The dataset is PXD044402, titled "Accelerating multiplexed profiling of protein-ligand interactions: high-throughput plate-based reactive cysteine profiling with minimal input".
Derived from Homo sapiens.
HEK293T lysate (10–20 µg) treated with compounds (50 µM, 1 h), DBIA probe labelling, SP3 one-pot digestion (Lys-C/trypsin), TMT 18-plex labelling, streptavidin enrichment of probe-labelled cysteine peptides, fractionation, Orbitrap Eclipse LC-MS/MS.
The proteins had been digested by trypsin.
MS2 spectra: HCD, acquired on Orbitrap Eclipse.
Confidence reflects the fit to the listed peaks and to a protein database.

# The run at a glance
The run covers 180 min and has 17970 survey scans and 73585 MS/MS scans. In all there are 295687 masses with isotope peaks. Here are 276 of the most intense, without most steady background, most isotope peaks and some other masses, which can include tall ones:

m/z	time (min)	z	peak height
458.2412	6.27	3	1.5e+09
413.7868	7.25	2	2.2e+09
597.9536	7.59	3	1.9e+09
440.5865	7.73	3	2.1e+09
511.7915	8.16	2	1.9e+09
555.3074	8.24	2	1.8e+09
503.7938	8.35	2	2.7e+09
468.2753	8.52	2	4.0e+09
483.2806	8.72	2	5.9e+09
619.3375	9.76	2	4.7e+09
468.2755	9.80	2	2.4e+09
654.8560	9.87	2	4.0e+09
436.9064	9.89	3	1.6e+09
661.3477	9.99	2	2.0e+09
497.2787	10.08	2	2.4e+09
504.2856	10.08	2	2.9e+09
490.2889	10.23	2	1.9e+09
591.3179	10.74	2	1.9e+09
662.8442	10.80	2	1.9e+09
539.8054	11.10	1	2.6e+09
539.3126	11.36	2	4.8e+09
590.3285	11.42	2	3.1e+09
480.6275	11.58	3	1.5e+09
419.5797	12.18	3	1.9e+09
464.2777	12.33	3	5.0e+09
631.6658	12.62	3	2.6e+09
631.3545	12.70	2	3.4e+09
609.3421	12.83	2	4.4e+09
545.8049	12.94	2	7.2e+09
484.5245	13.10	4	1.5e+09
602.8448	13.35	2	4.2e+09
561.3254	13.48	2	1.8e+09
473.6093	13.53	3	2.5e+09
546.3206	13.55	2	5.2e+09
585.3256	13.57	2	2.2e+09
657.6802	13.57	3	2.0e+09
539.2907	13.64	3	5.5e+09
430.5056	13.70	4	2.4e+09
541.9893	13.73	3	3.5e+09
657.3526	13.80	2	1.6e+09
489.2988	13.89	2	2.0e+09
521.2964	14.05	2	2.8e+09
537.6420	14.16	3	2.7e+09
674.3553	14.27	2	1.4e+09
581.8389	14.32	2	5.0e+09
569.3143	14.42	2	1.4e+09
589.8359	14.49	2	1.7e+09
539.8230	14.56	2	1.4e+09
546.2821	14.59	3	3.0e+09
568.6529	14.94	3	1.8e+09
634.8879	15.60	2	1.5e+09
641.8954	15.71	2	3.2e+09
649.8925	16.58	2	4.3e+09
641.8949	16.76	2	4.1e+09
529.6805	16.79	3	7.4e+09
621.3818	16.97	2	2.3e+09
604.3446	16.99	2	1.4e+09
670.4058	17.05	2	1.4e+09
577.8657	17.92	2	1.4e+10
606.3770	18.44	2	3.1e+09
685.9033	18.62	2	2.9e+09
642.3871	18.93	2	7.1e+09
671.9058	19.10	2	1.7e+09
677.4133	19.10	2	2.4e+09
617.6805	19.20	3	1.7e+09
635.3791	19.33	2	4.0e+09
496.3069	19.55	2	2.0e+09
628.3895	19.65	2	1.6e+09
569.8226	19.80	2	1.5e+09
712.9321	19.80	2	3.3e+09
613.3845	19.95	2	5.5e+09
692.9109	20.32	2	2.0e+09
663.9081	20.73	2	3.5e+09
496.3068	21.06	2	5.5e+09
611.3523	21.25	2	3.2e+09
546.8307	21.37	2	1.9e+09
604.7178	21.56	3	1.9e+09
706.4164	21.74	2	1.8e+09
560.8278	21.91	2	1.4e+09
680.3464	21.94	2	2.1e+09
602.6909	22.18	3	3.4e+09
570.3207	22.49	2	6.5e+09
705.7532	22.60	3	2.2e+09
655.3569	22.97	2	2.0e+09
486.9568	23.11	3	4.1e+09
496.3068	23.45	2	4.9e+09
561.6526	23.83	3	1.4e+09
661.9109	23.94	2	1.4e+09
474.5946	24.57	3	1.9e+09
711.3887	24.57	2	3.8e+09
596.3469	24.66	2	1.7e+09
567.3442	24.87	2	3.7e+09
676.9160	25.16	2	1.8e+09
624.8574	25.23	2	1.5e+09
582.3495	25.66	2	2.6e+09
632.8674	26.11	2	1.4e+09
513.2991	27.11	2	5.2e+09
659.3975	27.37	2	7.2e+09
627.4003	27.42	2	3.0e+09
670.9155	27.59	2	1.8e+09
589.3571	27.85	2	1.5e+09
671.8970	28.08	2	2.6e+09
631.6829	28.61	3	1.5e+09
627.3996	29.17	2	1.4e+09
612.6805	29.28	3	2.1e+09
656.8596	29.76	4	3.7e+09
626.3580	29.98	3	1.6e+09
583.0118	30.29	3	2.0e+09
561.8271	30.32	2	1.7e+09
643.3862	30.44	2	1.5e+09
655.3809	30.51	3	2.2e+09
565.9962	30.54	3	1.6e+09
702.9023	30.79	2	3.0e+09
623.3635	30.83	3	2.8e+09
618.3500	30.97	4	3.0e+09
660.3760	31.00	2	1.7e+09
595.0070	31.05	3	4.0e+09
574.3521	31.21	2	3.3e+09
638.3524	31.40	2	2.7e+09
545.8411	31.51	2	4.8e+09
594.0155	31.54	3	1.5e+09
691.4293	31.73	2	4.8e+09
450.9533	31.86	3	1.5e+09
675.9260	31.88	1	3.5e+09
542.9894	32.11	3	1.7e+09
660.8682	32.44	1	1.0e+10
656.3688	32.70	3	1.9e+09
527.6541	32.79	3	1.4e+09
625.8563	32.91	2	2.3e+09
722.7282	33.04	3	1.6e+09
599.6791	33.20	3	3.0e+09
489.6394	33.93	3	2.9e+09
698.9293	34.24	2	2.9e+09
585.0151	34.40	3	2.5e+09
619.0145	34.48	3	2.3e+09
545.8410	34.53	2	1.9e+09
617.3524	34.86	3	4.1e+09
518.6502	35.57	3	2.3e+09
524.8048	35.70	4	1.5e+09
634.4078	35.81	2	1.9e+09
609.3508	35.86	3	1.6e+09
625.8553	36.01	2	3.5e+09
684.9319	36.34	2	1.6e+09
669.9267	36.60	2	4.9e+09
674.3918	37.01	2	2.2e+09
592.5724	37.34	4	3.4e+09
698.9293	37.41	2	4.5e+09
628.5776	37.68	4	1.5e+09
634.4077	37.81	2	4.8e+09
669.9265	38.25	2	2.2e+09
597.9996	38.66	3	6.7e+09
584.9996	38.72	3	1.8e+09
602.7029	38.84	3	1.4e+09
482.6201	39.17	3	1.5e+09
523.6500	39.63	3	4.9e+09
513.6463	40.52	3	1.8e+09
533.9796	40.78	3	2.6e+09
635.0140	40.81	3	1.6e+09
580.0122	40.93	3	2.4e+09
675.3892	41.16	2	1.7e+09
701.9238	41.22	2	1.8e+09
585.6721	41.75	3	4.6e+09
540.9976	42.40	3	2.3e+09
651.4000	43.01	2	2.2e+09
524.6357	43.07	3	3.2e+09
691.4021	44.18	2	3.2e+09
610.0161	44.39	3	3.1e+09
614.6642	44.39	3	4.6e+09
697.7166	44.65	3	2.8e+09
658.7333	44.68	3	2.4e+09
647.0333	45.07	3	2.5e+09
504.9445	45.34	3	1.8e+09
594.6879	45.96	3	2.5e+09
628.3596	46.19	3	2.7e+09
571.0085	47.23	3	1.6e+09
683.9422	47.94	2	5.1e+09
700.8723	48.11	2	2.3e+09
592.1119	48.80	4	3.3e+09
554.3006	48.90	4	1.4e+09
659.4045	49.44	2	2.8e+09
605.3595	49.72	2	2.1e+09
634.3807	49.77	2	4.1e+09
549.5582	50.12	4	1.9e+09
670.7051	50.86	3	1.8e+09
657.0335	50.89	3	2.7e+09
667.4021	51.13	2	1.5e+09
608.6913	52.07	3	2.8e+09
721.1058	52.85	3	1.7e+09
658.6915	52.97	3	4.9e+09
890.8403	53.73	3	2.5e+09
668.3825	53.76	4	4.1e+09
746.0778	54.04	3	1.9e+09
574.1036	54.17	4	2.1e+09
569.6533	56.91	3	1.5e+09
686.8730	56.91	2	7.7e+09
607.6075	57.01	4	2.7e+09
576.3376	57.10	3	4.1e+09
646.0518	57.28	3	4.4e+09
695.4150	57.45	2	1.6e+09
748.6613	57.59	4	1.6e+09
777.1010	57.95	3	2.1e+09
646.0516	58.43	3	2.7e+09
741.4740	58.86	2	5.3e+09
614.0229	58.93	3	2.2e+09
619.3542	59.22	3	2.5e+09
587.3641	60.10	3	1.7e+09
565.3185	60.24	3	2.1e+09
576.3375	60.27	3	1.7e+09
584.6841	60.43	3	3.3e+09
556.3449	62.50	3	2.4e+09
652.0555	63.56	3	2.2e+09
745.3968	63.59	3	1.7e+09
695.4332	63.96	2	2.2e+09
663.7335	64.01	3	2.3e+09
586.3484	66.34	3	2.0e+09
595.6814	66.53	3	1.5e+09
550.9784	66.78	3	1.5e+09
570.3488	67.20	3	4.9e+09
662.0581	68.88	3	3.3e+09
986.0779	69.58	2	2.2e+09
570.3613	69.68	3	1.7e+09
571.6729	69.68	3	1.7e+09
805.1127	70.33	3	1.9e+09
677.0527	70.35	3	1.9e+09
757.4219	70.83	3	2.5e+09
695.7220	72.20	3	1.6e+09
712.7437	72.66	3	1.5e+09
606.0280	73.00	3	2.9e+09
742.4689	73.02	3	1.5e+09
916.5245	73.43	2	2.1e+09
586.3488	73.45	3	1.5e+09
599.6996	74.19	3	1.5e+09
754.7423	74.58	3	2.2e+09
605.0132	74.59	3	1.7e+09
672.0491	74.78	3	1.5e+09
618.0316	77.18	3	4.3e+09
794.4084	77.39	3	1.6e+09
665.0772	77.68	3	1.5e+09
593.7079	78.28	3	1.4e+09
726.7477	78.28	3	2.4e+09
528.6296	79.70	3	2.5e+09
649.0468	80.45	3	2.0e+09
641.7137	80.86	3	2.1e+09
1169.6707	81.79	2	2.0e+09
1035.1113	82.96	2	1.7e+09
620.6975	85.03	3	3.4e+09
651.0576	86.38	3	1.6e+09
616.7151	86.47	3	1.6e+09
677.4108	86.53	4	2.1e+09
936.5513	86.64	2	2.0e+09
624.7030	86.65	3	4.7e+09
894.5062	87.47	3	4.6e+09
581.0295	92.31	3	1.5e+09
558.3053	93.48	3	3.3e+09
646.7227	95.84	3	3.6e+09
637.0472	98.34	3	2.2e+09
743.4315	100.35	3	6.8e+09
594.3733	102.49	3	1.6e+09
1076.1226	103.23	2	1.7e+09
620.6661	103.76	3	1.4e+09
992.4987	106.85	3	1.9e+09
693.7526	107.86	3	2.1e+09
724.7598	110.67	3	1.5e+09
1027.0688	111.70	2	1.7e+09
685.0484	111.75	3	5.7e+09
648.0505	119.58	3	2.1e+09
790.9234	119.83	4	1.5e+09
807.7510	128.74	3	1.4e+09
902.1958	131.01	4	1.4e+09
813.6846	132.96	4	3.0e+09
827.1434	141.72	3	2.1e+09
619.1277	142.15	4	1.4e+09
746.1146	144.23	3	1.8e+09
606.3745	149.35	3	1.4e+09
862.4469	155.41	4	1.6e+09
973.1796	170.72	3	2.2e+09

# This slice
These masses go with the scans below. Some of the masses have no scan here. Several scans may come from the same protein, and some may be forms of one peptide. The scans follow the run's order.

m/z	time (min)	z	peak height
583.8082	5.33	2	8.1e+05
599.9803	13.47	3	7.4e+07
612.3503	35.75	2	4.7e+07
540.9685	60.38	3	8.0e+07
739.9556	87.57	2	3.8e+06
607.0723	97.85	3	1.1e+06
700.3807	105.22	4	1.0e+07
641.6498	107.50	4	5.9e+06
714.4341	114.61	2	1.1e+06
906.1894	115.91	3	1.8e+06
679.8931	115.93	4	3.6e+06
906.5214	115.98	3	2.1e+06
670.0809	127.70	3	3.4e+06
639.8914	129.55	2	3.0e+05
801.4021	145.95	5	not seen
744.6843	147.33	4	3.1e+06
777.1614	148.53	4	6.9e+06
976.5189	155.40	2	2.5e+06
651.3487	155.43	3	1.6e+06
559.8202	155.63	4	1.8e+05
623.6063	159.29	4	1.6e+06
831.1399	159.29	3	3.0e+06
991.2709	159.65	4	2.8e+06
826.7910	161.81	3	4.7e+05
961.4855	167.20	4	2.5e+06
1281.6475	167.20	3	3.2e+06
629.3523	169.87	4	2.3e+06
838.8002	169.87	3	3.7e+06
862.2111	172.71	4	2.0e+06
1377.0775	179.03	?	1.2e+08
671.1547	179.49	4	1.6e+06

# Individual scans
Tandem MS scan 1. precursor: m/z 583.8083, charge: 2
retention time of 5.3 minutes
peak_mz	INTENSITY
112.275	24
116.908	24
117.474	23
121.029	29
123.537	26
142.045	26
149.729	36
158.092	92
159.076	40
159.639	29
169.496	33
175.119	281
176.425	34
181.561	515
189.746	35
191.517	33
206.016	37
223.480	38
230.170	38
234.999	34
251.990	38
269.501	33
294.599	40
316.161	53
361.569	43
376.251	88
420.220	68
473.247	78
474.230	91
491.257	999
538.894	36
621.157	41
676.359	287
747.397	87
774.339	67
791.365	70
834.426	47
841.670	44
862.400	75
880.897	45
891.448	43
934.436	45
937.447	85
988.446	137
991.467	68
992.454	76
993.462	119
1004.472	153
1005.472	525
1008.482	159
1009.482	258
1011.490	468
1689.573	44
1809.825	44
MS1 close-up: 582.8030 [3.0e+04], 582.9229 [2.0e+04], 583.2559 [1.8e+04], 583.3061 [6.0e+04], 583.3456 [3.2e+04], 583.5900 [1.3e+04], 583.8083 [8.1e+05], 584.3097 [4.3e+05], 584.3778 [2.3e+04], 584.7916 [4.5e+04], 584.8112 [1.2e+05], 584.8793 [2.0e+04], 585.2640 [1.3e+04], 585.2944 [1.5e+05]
Candidates, best first:
1. (+304.21)-AGAGDASGTR (prob. 0.90)
Ions assigned: 491.257 is y5, 676.359 is b5, 175.119 is y1, 158.092 is y1-NH3, 474.230 is y5-NH3, 376.251 is b1, 747.397 is b6, 473.247 is y5-H2O, 791.365 is y9, 420.220 is y4, 774.339 is y9-NH3, 316.161 is y3-NH3, 834.426 is b7, 891.448 is b8

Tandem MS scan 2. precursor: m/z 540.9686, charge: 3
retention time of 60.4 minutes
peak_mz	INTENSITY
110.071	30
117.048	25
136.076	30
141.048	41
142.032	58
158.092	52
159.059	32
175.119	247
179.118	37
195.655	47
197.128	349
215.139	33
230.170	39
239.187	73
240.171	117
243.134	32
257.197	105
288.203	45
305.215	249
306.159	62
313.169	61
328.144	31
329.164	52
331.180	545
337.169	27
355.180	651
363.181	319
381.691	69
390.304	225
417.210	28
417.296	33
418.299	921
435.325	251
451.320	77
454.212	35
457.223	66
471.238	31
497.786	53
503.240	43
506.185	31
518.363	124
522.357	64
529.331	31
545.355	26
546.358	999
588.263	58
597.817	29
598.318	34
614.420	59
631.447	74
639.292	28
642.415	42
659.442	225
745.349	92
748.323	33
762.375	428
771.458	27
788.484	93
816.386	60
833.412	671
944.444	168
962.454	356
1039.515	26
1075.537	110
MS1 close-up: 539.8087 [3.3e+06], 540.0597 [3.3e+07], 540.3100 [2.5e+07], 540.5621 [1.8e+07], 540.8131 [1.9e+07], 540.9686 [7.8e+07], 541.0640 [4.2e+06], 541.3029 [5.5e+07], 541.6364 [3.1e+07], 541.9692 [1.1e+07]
Candidates, best first: no reliable match

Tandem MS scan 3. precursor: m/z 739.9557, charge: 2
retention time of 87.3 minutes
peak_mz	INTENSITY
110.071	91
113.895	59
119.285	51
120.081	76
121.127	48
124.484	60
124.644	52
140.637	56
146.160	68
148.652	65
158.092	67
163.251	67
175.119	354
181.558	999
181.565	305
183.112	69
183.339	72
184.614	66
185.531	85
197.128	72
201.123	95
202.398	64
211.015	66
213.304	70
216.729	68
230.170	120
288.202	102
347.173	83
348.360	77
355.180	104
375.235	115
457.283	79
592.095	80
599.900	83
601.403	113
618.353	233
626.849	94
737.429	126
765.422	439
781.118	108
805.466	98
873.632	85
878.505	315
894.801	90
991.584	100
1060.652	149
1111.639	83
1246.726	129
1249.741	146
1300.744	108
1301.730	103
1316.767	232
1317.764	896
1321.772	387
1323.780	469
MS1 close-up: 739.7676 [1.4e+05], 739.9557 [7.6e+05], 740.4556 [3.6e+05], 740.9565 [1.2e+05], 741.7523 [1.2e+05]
Candidates, best first:
1. (+304.21)-NAQFIIISLR (prob. 0.99)
Ions assigned: 765.422 is b4, 175.119 is y1, 878.505 is b5, 618.353 is b3, 1060.652 is y9, 737.429 is a4, 375.235 is y3, 601.403 is y5, 288.202 is y2, 991.584 is b6, 347.173 is int. AQF, 120.081 is immonium F, 158.092 is y1-NH3

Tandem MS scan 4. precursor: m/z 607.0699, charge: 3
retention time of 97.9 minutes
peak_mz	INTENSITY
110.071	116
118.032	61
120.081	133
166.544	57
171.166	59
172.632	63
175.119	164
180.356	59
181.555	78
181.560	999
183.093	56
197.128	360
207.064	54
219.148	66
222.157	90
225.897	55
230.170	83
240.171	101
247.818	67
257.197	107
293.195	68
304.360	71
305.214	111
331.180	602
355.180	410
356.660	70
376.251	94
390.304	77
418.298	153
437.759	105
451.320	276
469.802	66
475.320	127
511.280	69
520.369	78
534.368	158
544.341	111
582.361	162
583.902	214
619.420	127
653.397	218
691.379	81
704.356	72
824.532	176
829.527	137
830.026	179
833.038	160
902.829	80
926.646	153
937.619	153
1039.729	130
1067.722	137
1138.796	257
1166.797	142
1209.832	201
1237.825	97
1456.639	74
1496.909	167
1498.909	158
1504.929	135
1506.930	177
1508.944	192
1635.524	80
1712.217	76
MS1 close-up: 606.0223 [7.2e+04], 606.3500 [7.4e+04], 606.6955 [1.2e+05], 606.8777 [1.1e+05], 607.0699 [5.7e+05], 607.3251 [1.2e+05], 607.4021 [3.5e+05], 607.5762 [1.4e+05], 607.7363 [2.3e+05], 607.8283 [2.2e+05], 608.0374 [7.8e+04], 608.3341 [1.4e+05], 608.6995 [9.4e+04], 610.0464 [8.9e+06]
Candidates, best first:
1. (+304.21)-LRPLGLLVAMK(+304.21) (prob. 0.98)
Ions assigned: 451.320 is y1, 1138.796 is a8, 653.397 is y3, 583.902 is b8++, 1209.832 is a9, 824.532 is b5-NH3, 582.361 is y2, 534.368 is b7++, 937.619 is b6-NH3, 418.298 is b1, 1166.797 is b8, 1067.722 is b7, 1039.729 is a7, 619.420 is b9++, 305.214 is whole tag, 1237.825 is b9, 390.304 is a1

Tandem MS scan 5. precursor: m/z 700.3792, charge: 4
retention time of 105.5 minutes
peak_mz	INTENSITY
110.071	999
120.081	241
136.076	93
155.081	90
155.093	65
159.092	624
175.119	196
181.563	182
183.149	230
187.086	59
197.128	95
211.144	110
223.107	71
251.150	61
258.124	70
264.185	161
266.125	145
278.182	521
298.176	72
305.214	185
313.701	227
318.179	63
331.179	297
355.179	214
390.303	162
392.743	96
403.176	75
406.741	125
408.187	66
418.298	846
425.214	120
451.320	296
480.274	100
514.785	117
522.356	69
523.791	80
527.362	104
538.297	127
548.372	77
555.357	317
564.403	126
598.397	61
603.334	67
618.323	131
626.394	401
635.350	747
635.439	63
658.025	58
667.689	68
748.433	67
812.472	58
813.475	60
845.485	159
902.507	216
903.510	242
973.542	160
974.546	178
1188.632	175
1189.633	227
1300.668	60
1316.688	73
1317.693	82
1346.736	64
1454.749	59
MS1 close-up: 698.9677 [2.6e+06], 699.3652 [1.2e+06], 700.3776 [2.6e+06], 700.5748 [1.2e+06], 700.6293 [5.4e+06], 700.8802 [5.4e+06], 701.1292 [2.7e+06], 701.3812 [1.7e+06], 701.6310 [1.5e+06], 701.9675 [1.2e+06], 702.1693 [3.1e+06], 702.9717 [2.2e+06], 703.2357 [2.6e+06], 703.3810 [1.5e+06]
Candidates, best first:
1. (+304.21)-LHAWFSWLHQSQAGPLPLSYR (prob. 0.99)
Ions assigned: 110.071 is immonium H, 418.298 is b1, 635.350 is y5, 159.092 is immonium W, 278.182 is b2++, 626.394 is b3, 555.357 is b2, 903.510 is y8 13C, 120.081 is immonium F, 183.149 is int. PL-CO, 313.701 is b3++, 1189.633 is y11 13C, 902.507 is y8, 175.119 is y1, 305.214 is whole tag, 974.546 is y9 13C, 1188.632 is y11, 390.303 is a1, 973.542 is y9, 845.485 is y7, 266.125 is int. HQ, 618.323 is y5-NH3, 538.297 is y4, 406.741 is b4++, 425.214 is y3, 514.785 is b6-H2O++, 211.144 is int. PL, 527.362 is a2, 480.274 is b5++, 136.076 is immonium Y, 155.081 is int. GP, 1317.693 is y12 13C, 523.791 is b6++, 1316.688 is y12, 298.176 is int. PLS, 258.124 is int. AW, 748.433 is y6, 408.187 is y3-NH3, 318.179 is y5++, 251.150 is int. LH, 598.397 is a3, 813.475 is b4 13C, 812.472 is b4

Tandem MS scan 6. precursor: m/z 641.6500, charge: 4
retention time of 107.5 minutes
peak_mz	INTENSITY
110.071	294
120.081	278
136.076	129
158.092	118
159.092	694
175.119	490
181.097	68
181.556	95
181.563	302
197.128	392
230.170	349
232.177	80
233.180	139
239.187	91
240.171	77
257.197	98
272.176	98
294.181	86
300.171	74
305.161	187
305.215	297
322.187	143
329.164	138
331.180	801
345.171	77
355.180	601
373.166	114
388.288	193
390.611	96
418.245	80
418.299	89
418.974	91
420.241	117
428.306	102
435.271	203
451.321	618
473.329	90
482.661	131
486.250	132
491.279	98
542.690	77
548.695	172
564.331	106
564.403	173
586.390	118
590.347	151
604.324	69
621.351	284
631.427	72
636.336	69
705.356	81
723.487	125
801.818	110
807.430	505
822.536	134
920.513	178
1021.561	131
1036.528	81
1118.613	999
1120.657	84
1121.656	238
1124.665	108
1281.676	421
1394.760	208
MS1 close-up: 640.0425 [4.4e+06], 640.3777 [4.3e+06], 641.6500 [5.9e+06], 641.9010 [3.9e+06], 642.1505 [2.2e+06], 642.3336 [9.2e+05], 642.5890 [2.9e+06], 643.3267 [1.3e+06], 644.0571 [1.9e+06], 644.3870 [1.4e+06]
Candidates, best first:
1. (+304.21)-K(+304.21)K(+304.21)IYPTIWWLFR (prob. 0.99)
Ions assigned: 1118.613 is y8, 159.092 is immonium W, 807.430 is y5, 175.119 is y1, 1281.676 is y9, 305.215 is whole tag, 621.351 is y4, 120.081 is immonium F, 1394.760 is y10, 435.271 is y3, 305.161 is y2-NH3, 920.513 is y6, 548.695 is b6+++, 322.187 is y2, 822.536 is b6++, 486.250 is int. IWW, 1021.561 is y7, 482.661 is b4+++, 136.076 is immonium Y, 723.487 is b4++, 158.092 is y1-NH3, 586.390 is b7+++, 373.166 is int. WW, 428.306 is b3+++, 272.176 is int. IW-CO, 390.611 is b2+++, 418.245 is y3-NH3, 345.171 is int. WW-CO, 300.171 is int. IW, 604.324 is y4-NH3

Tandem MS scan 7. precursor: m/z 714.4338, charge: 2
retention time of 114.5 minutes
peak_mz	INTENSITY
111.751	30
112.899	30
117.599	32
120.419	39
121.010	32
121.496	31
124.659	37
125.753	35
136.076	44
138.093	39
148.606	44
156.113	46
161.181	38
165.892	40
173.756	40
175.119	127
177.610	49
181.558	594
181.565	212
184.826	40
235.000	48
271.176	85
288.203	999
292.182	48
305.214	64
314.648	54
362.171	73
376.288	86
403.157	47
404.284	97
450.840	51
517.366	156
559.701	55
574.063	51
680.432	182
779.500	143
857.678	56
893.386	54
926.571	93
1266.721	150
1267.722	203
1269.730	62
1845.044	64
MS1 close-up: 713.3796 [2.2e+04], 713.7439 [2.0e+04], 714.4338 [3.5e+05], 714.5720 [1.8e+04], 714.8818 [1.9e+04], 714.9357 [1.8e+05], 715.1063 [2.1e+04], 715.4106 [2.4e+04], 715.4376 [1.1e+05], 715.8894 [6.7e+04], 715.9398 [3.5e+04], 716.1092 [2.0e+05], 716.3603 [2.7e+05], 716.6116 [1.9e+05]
Candidates, best first:
1. (+304.21)-VLYVFVDIR (prob. 0.99)
Ions assigned: 288.203 is y2, 680.432 is b3, 517.366 is b2, 779.500 is b4, 175.119 is y1, 404.284 is b1, 926.571 is b5, 376.288 is a1, 271.176 is y2-NH3, 362.171 is int. FVD, 305.214 is whole tag, 136.076 is immonium Y

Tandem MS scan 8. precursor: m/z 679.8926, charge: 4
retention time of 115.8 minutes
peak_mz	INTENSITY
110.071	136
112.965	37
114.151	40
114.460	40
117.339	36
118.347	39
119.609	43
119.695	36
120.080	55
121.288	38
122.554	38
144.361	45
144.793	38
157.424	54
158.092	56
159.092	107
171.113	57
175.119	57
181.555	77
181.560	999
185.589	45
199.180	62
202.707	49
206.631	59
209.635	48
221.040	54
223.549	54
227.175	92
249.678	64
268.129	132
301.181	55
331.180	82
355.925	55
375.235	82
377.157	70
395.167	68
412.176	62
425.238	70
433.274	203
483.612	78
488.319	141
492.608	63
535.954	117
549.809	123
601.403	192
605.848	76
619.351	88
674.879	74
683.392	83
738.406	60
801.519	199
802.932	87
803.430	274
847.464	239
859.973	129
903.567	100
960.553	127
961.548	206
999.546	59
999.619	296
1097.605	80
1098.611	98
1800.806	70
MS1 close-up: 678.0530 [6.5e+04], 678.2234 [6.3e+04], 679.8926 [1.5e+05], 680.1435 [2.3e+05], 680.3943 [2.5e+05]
Candidates, best first:
1. (+304.21)-QWLDLHLHQEIPTSLLILSR (prob. 0.99)
Ions assigned: 999.619 is y9, 847.464 is b4, 433.274 is b1, 801.519 is y7, 601.403 is y5, 488.319 is y4, 110.071 is immonium H, 960.553 is b5, 159.092 is immonium W, 1098.611 is b6 13C, 619.351 is b2, 802.932 is b10++, 375.235 is y3, 1097.605 is b6, 605.848 is b7++, 377.157 is int. HQE-H2O, 395.167 is int. HQE, 492.608 is b9+++, 738.406 is b9++, 175.119 is y1, 158.092 is y1-NH3

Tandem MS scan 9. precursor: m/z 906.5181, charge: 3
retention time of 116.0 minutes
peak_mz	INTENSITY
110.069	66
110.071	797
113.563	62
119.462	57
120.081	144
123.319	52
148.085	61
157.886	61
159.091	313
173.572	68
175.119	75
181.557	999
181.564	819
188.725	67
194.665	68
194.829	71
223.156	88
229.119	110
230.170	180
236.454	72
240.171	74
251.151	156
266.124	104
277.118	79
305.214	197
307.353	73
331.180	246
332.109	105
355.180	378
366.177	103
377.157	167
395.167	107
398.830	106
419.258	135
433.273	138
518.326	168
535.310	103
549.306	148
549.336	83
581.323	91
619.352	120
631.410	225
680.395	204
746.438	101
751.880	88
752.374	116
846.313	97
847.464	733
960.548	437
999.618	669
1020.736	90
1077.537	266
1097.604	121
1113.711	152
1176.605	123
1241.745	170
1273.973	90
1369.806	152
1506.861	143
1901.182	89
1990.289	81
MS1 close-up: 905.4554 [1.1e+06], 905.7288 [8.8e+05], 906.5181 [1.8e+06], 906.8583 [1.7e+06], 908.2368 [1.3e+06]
Candidates, best first:
1. (+304.21)-QWLDLHLHQEIPTSLLILSR picked at isotope +1 (prob. 0.98)
Ions assigned: 110.071 is immonium H, 847.464 is b4, 999.618 is y9, 960.548 is b5, 159.091 is immonium W, 305.214 is whole tag, 1241.745 is y11, 377.157 is int. HQE-H2O, 1369.806 is y12, 549.306 is b6++, 1506.861 is y13, 433.273 is b1, 1097.604 is b6, 619.352 is b2, 395.167 is int. HQE, 366.177 is int. DLH, 175.119 is y1

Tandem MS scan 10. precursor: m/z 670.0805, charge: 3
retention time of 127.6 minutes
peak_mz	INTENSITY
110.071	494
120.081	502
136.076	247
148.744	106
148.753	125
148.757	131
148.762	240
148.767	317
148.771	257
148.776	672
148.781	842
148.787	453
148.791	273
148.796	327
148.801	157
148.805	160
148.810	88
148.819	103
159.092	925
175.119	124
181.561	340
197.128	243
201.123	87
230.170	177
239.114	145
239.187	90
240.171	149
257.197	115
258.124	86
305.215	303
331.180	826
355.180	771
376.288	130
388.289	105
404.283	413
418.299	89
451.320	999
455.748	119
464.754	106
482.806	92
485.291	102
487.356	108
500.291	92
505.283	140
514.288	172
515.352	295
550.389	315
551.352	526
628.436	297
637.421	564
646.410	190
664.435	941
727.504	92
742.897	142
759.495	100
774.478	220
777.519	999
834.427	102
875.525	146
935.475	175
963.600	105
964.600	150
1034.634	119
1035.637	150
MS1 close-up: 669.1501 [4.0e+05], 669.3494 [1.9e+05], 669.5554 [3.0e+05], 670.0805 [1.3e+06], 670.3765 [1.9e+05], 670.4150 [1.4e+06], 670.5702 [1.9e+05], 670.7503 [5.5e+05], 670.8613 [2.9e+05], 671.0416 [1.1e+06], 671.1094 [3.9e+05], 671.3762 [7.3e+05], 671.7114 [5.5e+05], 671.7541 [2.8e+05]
Candidates, best first:
1. (+304.21)-VFLIWAVTHSVK(+304.21) (prob. 0.99)
Ions assigned: 777.519 is b4, 451.320 is y1, 664.435 is b3, 159.092 is immonium W, 637.421 is y3, 551.352 is b2, 120.081 is immonium F, 110.071 is immonium H, 404.283 is b1, 550.389 is y2, 305.215 is whole tag, 774.478 is y4, 1035.637 is b6 13C, 875.525 is y5, 239.114 is int. TH, 376.288 is a1, 1034.634 is b6, 963.600 is b5, 201.123 is int. VT, 258.124 is int. WA

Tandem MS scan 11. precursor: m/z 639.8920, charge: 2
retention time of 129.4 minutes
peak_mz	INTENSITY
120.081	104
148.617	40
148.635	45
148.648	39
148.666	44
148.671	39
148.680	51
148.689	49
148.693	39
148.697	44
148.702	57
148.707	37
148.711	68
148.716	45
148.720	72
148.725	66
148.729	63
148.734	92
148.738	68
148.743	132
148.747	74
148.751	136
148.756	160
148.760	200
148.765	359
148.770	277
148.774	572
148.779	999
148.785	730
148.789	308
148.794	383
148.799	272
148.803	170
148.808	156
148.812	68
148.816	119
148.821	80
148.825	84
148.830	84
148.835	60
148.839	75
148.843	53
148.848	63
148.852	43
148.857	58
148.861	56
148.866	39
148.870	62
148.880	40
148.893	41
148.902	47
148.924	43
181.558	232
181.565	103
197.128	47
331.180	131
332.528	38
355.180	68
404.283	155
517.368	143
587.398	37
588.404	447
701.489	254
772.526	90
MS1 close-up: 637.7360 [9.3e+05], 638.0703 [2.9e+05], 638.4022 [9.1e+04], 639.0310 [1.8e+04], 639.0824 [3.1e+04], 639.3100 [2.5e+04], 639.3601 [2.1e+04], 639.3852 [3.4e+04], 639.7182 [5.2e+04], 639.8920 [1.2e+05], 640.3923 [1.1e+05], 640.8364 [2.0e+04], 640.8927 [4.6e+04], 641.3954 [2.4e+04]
Candidates, best first:
1. (+304.21)-VLAIAQNFV (prob. 0.80)
2. other (prob. 0.20)
Ions assigned: 588.404 is b3, 701.489 is b4, 404.283 is b1, 517.368 is b2, 120.081 is immonium F, 772.526 is b5

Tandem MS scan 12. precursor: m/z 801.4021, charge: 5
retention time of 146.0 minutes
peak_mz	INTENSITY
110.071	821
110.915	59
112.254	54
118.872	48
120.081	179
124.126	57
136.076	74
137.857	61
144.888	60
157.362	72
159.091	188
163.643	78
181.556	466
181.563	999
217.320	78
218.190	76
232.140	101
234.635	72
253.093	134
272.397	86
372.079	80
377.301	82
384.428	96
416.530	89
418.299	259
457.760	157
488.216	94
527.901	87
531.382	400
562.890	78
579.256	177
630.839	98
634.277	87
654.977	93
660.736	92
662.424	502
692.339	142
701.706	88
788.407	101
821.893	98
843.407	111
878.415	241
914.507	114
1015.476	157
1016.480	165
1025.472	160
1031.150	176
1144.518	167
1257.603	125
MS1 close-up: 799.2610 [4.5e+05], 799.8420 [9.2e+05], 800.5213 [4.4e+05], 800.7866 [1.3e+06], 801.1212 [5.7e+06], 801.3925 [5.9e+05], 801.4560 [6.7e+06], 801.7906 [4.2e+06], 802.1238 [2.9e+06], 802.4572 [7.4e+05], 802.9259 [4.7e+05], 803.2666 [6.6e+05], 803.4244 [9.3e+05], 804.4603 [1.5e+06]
Candidates, best first:
1. (+304.21)-IIMHDPFAMRPFFGYNFGHYLEHWLSMEGR (prob. 0.90)
Ions assigned: 110.071 is immonium H, 662.424 is b3, 531.382 is b2, 418.299 is b1, 878.415 is y7, 159.091 is immonium W, 120.081 is immonium F, 579.256 is y5, 1144.518 is y9, 1016.480 is y8 13C, 457.760 is b5++, 1015.476 is y8, 692.339 is y6, 253.093 is int. HD, 1257.603 is y10, 914.507 is b5, 232.140 is y2, 136.076 is immonium Y

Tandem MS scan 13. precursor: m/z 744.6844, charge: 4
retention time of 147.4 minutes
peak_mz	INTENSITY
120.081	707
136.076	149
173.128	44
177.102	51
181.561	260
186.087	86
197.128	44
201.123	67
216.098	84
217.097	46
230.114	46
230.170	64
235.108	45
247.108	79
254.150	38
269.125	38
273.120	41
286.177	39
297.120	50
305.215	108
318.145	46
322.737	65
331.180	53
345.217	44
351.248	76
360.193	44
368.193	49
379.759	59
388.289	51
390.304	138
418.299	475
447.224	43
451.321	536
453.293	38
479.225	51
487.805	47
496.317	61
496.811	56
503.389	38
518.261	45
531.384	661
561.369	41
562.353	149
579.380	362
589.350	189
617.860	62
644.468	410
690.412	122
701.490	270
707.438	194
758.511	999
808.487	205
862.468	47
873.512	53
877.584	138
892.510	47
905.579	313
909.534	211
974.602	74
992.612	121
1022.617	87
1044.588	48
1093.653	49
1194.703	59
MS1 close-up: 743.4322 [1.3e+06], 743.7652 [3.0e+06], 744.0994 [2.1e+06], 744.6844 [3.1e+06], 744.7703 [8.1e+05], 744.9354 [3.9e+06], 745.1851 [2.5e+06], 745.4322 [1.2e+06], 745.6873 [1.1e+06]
Candidates, best first:
1. (+304.21)-IILGGFSQGGALSLYTALTTQQK(+304.21) (prob. 0.99)
Ions assigned: 758.511 is b5, 120.081 is immonium F, 531.384 is b2, 451.321 is y1, 418.299 is b1, 644.468 is b3, 579.380 is y2, 905.579 is b6, 701.490 is b4, 909.534 is y5, 808.487 is y4, 707.438 is y3, 136.076 is immonium Y, 562.353 is y2-NH3, 877.584 is a6, 390.304 is a1, 690.412 is y3-NH3, 992.612 is b7, 305.215 is whole tag, 1022.617 is y6, 186.087 is int. QG, 216.098 is int. SQ, 974.602 is b7-H2O, 201.123 is int. LS, 1194.703 is y8, 1093.653 is y7, 892.510 is y5-NH3, 217.097 is int. FS-H2O, 230.114 is int. TQ, 235.108 is int. FS, 173.128 is int. LS-CO, 273.120 is int. SQG, 561.369 is y2-H2O, 286.177 is int. TAL, 503.389 is a2

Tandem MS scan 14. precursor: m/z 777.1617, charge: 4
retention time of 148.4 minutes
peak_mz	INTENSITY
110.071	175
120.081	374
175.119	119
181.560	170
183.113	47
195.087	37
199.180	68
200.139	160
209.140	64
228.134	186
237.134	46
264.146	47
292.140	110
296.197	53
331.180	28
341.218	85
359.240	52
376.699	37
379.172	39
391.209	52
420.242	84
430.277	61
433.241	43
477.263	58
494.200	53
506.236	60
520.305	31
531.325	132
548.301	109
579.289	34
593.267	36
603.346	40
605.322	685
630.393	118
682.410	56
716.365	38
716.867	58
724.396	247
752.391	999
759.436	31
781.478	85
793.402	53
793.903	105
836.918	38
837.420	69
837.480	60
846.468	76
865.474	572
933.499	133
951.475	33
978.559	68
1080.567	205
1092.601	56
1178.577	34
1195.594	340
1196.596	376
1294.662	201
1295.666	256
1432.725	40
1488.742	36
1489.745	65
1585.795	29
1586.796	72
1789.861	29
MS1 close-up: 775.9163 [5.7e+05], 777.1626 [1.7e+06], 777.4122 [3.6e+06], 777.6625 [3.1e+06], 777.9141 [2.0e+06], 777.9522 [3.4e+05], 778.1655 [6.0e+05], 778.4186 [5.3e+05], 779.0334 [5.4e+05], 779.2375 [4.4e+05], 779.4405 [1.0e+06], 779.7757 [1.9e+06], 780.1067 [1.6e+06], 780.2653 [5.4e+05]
Candidates, best first:
1. (+304.21)-DGAGFLINLIDSPGHVDFSSEVTAALR (prob. 0.99)
Ions assigned: 752.391 is b5, 605.322 is b4, 865.474 is b6, 1196.596 is y11 13C, 120.081 is immonium F, 1195.594 is y11, 1295.666 is y12 13C, 724.396 is a5, 1080.567 is y10, 1294.662 is y12, 228.134 is int. IN, 110.071 is immonium H, 200.139 is int. IN-CO, 933.499 is y9, 531.325 is y5, 175.119 is y1, 630.393 is y6, 292.140 is int. PGH, 548.301 is b3, 341.218 is int. LIN, 420.242 is b1, 846.468 is y8, 837.420 is y16++ 13C, 978.559 is b7, 1489.745 is y14 13C, 209.140 is int. HV-CO, 430.277 is y4, 506.236 is int. PGHVD, 837.480 is a6, 716.867 is y13++ 13C, 477.263 is b2, 1092.601 is b8, 793.402 is y15++, 359.240 is y3, 391.209 is int. PGHV, 237.134 is int. HV, 379.172 is int. SPGH, 836.918 is y16++, 716.365 is y13++, 195.087 is int. GH, 1488.742 is y14, 1178.577 is y11-NH3, 759.436 is y7, 520.305 is a3, 1585.795 is y15

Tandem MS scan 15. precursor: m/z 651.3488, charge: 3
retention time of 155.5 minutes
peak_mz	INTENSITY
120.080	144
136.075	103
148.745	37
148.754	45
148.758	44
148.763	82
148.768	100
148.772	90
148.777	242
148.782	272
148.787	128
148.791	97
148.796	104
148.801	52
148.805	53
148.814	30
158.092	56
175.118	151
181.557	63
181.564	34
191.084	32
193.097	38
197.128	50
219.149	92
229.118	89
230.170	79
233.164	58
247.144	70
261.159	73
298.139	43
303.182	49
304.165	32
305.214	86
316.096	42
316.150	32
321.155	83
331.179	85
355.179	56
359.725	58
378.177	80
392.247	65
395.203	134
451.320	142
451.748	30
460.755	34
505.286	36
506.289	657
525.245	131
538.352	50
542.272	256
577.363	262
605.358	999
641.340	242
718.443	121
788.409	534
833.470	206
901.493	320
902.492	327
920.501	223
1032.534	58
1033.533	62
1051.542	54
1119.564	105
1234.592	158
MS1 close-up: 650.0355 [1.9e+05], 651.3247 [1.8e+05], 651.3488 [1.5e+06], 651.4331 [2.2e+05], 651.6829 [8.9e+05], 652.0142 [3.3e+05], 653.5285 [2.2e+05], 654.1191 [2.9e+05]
Candidates, best first:
1. (+304.21)-SNVIDSMLFVFGYR (prob. 0.99)
Ions assigned: 605.358 is b3, 506.289 is b2, 788.409 is y6, 902.492 is b6-H2O, 901.493 is y7, 577.363 is a3, 542.272 is y4, 641.340 is y5, 920.501 is b6, 833.470 is b5, 1234.592 is y10, 175.118 is y1, 120.080 is immonium F, 395.203 is y3, 525.245 is y4-NH3, 718.443 is b4, 1119.564 is y9, 136.075 is immonium Y, 219.149 is int. FV-CO, 229.118 is int. ID, 305.214 is whole tag, 321.155 is y2-NH3, 378.177 is y3-NH3, 261.159 is int. LF, 247.144 is int. FV, 392.247 is b1, 1033.533 is b7-H2O, 233.164 is int. LF-CO, 1032.534 is y8, 158.092 is y1-NH3, 1051.542 is b7, 298.139 is int. IDS-H2O, 316.150 is int. IDS, 304.165 is int. VFG

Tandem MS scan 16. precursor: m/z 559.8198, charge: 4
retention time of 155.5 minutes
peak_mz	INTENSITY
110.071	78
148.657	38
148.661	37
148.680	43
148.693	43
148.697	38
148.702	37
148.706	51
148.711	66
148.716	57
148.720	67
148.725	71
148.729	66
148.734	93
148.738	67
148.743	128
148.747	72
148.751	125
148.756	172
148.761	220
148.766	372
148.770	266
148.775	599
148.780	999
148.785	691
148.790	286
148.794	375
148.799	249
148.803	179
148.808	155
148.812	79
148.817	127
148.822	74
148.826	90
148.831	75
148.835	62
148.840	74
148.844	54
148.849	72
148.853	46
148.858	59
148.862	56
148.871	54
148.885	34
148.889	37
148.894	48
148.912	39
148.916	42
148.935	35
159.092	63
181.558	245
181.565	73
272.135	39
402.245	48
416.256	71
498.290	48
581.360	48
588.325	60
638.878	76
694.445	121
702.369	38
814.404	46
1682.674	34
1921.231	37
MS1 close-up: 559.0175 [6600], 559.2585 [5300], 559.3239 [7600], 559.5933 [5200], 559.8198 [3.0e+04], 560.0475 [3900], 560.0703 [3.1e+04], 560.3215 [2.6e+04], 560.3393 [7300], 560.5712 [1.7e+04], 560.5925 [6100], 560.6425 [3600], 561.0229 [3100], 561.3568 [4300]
Candidates, best first:
1. (+304.21)-YLLHYLVSLQNWLNR (prob. 0.85)
2. other (prob. 0.15)
Ions assigned: 694.445 is b3, 110.071 is immonium H, 416.256 is b4++, 159.092 is immonium W, 588.325 is y4, 581.360 is b2, 402.245 is y3, 272.135 is y2-NH3, 702.369 is y5

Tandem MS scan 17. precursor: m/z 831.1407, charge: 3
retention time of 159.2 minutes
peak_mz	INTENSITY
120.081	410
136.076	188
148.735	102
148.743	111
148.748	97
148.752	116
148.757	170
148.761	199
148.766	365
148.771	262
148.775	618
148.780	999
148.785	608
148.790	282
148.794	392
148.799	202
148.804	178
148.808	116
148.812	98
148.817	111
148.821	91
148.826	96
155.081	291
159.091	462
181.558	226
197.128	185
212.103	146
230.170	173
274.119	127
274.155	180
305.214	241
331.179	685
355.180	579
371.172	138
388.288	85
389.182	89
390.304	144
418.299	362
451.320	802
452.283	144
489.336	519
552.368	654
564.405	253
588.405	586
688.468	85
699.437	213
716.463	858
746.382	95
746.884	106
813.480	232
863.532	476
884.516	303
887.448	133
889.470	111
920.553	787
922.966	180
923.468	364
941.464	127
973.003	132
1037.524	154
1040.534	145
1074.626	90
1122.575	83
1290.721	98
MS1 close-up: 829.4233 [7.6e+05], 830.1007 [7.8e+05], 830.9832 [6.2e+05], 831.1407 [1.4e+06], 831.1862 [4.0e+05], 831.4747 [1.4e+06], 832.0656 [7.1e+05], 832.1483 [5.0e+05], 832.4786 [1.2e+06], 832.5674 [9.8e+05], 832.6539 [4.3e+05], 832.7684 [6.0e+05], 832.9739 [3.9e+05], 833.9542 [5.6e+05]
Candidates, best first:
1. (+304.21)-IAVQFGPGFSWIANFTK(+304.21) (prob. 0.99)
Ions assigned: 716.463 is b4, 451.320 is y1, 920.553 is b6, 552.368 is y2, 588.405 is b3, 489.336 is b2, 863.532 is b5, 159.091 is immonium W, 120.081 is immonium F, 418.299 is b1, 884.516 is y5, 155.081 is int. GP, 305.214 is whole tag, 813.480 is y4, 699.437 is y3, 212.103 is int. GPG, 390.304 is a1, 274.119 is int. SW, 1290.721 is b10-H2O, 1074.626 is b8, 389.182 is int. PGFS, 688.468 is a4

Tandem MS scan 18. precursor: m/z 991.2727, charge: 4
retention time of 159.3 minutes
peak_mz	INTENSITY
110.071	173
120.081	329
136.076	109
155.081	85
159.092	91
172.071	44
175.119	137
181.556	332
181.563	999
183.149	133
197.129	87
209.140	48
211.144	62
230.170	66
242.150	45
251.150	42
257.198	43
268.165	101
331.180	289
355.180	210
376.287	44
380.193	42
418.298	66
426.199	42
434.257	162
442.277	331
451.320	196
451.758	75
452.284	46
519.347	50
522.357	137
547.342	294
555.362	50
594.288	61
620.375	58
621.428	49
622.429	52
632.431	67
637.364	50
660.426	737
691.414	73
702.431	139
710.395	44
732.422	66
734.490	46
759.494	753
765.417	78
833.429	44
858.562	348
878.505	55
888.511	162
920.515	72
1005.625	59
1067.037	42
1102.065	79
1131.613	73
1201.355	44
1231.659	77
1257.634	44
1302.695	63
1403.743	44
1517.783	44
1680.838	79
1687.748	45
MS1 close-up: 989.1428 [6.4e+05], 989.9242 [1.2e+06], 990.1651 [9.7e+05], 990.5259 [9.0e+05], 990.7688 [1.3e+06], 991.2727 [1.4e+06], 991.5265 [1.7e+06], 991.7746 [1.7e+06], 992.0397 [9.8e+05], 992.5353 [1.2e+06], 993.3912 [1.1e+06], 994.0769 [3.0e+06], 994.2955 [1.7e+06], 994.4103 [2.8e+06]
Candidates, best first:
1. (+304.21)-ELIVVFGGGNEGIVDELHVYNTATNQWFIPAVR (prob. 0.99)
Ions assigned: 759.494 is b4, 660.426 is b3, 858.562 is b5, 442.277 is y4, 120.081 is immonium F, 547.342 is b2, 110.071 is immonium H, 434.257 is b1, 888.511 is y7, 702.431 is y6, 175.119 is y1, 183.149 is int. IP-CO, 136.076 is immonium Y, 268.165 is int. PAV, 159.092 is immonium W, 1680.838 is y14, 1231.659 is y10, 632.431 is a3, 1302.695 is y11, 211.144 is int. IP, 1005.625 is b6, 555.362 is y5, 519.347 is a2, 1517.783 is y13, 172.071 is int. GN, 1403.743 is y12, 251.150 is int. LH, 380.193 is int. ELH

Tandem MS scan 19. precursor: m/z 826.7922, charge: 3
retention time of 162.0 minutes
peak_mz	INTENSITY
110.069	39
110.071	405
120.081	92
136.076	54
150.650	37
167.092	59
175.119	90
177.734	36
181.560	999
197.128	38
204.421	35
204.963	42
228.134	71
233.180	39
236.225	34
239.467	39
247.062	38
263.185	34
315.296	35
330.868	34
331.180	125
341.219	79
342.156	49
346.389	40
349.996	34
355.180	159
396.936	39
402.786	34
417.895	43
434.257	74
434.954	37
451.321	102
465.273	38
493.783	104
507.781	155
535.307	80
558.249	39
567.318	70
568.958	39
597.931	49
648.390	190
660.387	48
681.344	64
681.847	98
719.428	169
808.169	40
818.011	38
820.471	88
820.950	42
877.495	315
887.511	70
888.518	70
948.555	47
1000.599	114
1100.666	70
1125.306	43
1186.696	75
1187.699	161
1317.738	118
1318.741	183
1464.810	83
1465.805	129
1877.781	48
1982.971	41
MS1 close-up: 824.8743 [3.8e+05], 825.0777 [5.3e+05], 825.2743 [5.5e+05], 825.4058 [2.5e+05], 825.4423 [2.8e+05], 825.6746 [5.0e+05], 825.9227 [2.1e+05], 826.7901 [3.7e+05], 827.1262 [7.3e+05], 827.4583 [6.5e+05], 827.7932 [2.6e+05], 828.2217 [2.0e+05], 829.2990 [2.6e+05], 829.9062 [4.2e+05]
Candidates, best first:
1. (+304.21)-ETLATGHFMSVINILMQLR (prob. 0.99)
Ions assigned: 110.071 is immonium H, 877.495 is b6, 648.390 is b3, 1318.741 is y11 13C, 719.428 is b4, 507.781 is b7++, 1465.805 is y12 13C, 1317.738 is y11, 1000.599 is y8, 681.847 is b10-H2O++ 13C, 120.081 is immonium F, 175.119 is y1, 820.471 is b5, 1464.810 is y12, 535.307 is b2, 341.219 is int. INI, 1186.696 is y10, 434.257 is b1, 888.518 is y7 13C, 887.511 is y7, 681.344 is b10-H2O++, 342.156 is int. GHF, 660.387 is y5, 820.950 is y14-H2O++

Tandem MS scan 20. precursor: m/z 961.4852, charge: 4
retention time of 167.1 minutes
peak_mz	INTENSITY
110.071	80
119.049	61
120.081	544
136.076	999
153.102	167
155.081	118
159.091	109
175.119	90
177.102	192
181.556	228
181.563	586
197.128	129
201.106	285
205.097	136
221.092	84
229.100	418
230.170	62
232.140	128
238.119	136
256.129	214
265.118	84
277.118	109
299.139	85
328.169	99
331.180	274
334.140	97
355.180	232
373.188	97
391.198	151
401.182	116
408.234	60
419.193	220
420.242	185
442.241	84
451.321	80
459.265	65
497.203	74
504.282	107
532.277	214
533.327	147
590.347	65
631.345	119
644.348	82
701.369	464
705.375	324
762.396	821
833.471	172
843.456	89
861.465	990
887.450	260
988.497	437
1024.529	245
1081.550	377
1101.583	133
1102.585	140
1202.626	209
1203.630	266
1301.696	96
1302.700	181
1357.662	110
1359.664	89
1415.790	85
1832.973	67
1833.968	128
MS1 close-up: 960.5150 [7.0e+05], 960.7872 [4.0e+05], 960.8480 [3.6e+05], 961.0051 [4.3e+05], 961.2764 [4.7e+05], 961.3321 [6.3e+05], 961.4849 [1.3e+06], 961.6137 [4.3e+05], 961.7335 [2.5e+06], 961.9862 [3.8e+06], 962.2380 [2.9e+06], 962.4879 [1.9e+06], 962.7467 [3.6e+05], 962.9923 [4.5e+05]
Candidates, best first:
1. (+304.21)-DLGDGVYGFEYYPMVPGTYIVTITWGGQNIGR (prob. 0.99)
Ions assigned: 136.076 is immonium Y, 861.465 is b6, 762.396 is b5, 120.081 is immonium F, 701.369 is y7, 988.497 is y9, 229.100 is int. PM, 1081.550 is b8, 705.375 is b4, 201.106 is int. PM-CO, 1203.630 is y11 13C, 887.450 is y8, 1024.529 is b7, 419.193 is int. PGTY, 256.129 is int. PGT, 532.277 is int. PGTYI, 1202.626 is y11, 177.102 is int. GF-CO, 420.242 is b1, 833.471 is a6, 533.327 is b2, 1102.585 is y10 13C, 205.097 is int. GF, 238.119 is int. PGT-H2O, 1101.583 is y10, 197.128 is int. VP, 232.140 is y2, 1833.968 is y17 13C, 631.345 is int. PGTYIV, 155.081 is int. PG, 1357.662 is b10, 277.118 is int. FE, 159.091 is immonium W, 328.169 is int. PMV, 334.140 is int. GFE, 1301.696 is y12, 175.119 is y1, 843.456 is b6-H2O, 221.092 is int. YG, 265.118 is int. TY, 442.241 is y4-NH3, 644.348 is y6, 497.203 is int. YGFE, 1832.973 is y17, 459.265 is y4, 590.347 is b3

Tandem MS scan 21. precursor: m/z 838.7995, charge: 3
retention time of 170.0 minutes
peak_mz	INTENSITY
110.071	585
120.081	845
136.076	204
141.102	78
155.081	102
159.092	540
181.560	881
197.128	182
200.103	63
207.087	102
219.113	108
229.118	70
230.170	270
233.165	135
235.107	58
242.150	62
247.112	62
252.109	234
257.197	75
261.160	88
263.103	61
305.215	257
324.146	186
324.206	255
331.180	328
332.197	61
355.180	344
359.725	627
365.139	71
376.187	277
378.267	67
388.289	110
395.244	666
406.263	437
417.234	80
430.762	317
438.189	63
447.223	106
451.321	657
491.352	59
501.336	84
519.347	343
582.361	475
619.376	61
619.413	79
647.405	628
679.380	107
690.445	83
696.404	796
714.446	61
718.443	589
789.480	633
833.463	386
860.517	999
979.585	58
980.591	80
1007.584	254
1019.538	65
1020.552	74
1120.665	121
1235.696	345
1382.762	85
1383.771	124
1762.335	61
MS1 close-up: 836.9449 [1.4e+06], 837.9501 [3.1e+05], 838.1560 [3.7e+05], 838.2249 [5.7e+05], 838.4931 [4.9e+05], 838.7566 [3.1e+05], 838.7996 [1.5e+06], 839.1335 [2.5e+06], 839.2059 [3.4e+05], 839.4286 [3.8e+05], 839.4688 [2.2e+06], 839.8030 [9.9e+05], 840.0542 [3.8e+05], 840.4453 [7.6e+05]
Candidates, best first:
1. (+304.21)-TLQAAAFLDFLWHNMK(+304.21) (prob. 0.99)
Ions assigned: 860.517 is b6, 120.081 is immonium F, 696.404 is y3, 451.321 is y1, 789.480 is b5, 647.405 is b3, 718.443 is b4, 110.071 is immonium H, 159.092 is immonium W, 582.361 is y2, 406.263 is b1, 833.463 is y4, 1235.696 is b9, 519.347 is b2, 376.187 is int. FLD, 305.215 is whole tag, 1007.584 is b7, 252.109 is int. HN, 324.146 is int. WH, 233.165 is int. FL-CO, 1383.771 is b10 13C, 1120.665 is b8, 219.113 is int. AF, 679.380 is y3-NH3, 447.223 is int. AFLD, 261.160 is int. FL, 1382.762 is b10, 501.336 is b2-H2O, 690.445 is a4, 417.234 is y4++, 619.413 is a3, 1020.552 is y5 13C, 229.118 is int. LD, 378.267 is a1, 1019.538 is y5, 438.189 is int. WHN, 200.103 is int. QA, 242.150 is int. LQ, 263.103 is int. DF, 332.197 is int. AFL, 491.352 is a2, 235.107 is int. DF-CO, 979.585 is a7

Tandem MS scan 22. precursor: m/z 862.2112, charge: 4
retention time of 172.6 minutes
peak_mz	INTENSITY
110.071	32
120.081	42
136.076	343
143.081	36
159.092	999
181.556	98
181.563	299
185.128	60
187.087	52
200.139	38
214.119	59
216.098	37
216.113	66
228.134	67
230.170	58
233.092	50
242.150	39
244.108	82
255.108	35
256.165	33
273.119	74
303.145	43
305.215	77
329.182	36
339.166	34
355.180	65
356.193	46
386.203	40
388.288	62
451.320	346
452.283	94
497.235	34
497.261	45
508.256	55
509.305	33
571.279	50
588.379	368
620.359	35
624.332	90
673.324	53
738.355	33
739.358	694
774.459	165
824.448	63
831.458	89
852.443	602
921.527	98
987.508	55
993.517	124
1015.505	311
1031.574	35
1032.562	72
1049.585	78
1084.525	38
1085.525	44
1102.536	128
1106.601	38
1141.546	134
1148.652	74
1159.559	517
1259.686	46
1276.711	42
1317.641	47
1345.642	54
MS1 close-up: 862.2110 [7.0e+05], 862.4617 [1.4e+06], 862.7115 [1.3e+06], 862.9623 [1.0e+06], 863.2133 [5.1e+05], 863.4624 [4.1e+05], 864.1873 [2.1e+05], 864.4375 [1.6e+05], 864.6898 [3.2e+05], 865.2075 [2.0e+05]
Candidates, best first:
1. (+304.21)-FGDDLYSGWLAAALGTNLQVQFWHK(+304.21) (prob. 0.99)
Ions assigned: 159.092 is immonium W, 739.358 is b4, 852.443 is b5, 1159.559 is b8, 588.379 is y2, 451.320 is y1, 136.076 is immonium Y, 1015.505 is b6, 774.459 is y3, 1141.546 is b8-H2O, 1102.536 is b7, 921.527 is y4, 452.283 is b1, 624.332 is b3, 831.458 is y11++, 244.108 is int. GW, 1049.585 is y5, 305.215 is whole tag, 1148.652 is y6, 273.119 is int. GTN, 1032.562 is y5-NH3, 228.134 is int. NL, 216.113 is int. GW-CO, 824.448 is a5, 185.128 is int. LA, 214.119 is int. AAA, 987.508 is a6, 1345.642 is b9, 1317.641 is a9, 1259.686 is y7-NH3, 356.193 is int. NLQ, 1085.525 is b7-H2O 13C, 1276.711 is y7, 120.081 is immonium F, 386.203 is int. LGTN, 242.150 is int. LQ, 1084.525 is b7-H2O, 200.139 is int. NL-CO, 216.098 is int. TN, 329.182 is int. TNL, 143.081 is int. AA, 255.108 is int. GTN-H2O, 509.305 is b2, 256.165 is int. LAA, 110.071 is immonium H

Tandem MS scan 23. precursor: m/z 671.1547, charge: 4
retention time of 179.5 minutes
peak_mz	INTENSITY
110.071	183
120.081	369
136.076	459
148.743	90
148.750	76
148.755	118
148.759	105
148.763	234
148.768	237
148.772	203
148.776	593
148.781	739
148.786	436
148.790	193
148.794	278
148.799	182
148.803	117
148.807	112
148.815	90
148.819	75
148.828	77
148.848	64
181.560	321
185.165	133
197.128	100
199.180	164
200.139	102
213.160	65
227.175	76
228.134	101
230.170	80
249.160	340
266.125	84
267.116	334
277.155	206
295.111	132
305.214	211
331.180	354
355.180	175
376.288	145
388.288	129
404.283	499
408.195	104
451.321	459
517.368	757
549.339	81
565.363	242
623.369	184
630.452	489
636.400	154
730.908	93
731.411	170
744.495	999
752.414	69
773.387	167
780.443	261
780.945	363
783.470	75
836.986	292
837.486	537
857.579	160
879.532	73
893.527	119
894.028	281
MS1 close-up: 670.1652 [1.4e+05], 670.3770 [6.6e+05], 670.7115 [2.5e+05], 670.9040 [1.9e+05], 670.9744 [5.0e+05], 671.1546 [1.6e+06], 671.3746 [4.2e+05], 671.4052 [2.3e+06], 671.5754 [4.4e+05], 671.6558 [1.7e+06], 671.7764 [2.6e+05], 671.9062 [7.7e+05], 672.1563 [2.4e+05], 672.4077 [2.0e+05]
Candidates, best first:
1. (+304.21)-MLLVDELRDAVLLLFANK(+304.21) (prob. 0.90)
Ions assigned: 837.486 is b12++ 13C, 451.321 is y1, 120.081 is immonium F, 780.945 is b11++ 13C, 836.986 is b12++, 780.443 is b11++, 565.363 is y2, 305.214 is whole tag, 636.400 is y3, 893.527 is b13++, 730.908 is b10++, 549.339 is b2, 783.470 is y4, 879.532 is y5-NH3

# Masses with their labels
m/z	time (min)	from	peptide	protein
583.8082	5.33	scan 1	(+304.21)-AGAGDASGTR	HACD2
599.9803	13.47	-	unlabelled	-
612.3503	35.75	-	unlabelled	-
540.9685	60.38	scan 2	unlabelled	-
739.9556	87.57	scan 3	(+304.21)-NAQFIIISLR	SMC4
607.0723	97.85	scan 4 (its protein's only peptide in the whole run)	(+304.21)-LRPLGLLVAMK(+304.21)	CD320 (rests on one peptide)
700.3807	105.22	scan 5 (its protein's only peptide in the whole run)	(+304.21)-LHAWFSWLHQSQAGPLPLSYR	MOGS (rests on one peptide)
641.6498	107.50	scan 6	(+304.21)-K(+304.21)K(+304.21)IYPTIWWLFR	G6PD
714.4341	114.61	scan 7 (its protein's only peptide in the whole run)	(+304.21)-VLYVFVDIR	DPH1 (rests on one peptide)
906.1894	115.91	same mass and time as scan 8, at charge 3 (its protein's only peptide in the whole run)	(+304.21)-QWLDLHLHQEIPTSLLILSR	LETM1 (rests on one peptide)
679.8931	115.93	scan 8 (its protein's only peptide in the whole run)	(+304.21)-QWLDLHLHQEIPTSLLILSR	LETM1 (rests on one peptide)
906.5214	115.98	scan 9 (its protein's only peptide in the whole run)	(+304.21)-QWLDLHLHQEIPTSLLILSR picked at isotope +1	LETM1 (rests on one peptide)
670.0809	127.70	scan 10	(+304.21)-VFLIWAVTHSVK(+304.21)	HACD2
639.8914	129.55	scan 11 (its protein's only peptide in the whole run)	(+304.21)-VLAIAQNFV (uncertain)	MRPL14, if the peptide is right (rests on one peptide)
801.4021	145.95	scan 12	(+304.21)-IIMHDPFAMRPFFGYNFGHYLEHWLSMEGR	PCK2
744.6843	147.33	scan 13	(+304.21)-IILGGFSQGGALSLYTALTTQQK(+304.21)	LYPLA1
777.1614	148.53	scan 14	(+304.21)-DGAGFLINLIDSPGHVDFSSEVTAALR	EEF2
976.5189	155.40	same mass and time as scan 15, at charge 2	(+304.21)-SNVIDSMLFVFGYR	SMC4
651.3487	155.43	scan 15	(+304.21)-SNVIDSMLFVFGYR	SMC4
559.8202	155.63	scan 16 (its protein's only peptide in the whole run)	(+304.21)-YLLHYLVSLQNWLNR	CCNQ (rests on one peptide)
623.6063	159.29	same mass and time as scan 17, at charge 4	(+304.21)-IAVQFGPGFSWIANFTK(+304.21)	LAMP2
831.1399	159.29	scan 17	(+304.21)-IAVQFGPGFSWIANFTK(+304.21)	LAMP2
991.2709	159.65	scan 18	(+304.21)-ELIVVFGGGNEGIVDELHVYNTATNQWFIPAVR	HCFC1
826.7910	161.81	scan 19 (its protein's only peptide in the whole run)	(+304.21)-ETLATGHFMSVINILMQLR	SRCAP (rests on one peptide)
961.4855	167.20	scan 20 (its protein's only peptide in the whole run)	(+304.21)-DLGDGVYGFEYYPMVPGTYIVTITWGGQNIGR	FLNA (rests on one peptide)
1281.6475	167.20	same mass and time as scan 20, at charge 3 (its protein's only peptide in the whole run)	(+304.21)-DLGDGVYGFEYYPMVPGTYIVTITWGGQNIGR	FLNA (rests on one peptide)
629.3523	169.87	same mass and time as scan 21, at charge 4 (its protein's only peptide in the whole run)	(+304.21)-TLQAAAFLDFLWHNMK(+304.21)	TBL3 (rests on one peptide)
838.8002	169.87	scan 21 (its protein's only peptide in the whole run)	(+304.21)-TLQAAAFLDFLWHNMK(+304.21)	TBL3 (rests on one peptide)
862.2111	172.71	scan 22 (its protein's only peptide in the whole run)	(+304.21)-FGDDLYSGWLAAALGTNLQVQFWHK(+304.21)	DNASE2 (rests on one peptide)
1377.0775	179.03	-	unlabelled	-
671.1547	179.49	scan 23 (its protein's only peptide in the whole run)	(+304.21)-MLLVDELRDAVLLLFANK(+304.21)	ARF4 (rests on one peptide)

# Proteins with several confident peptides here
- Scans 1 and 10: 2 peptides of Very-long-chain (3R)-3-hydroxyacyl-CoA dehydratase 2 (HACD2, Q6Y1H2). These scans cover residues 20-29 and 115-126 of its 254 residues.
- Scans 3 and 15: 2 peptides of Structural maintenance of chromosomes protein 4 (SMC4, Q9NTJ3). These scans cover residues 120-133 and 1243-1252 of its 1288 residues.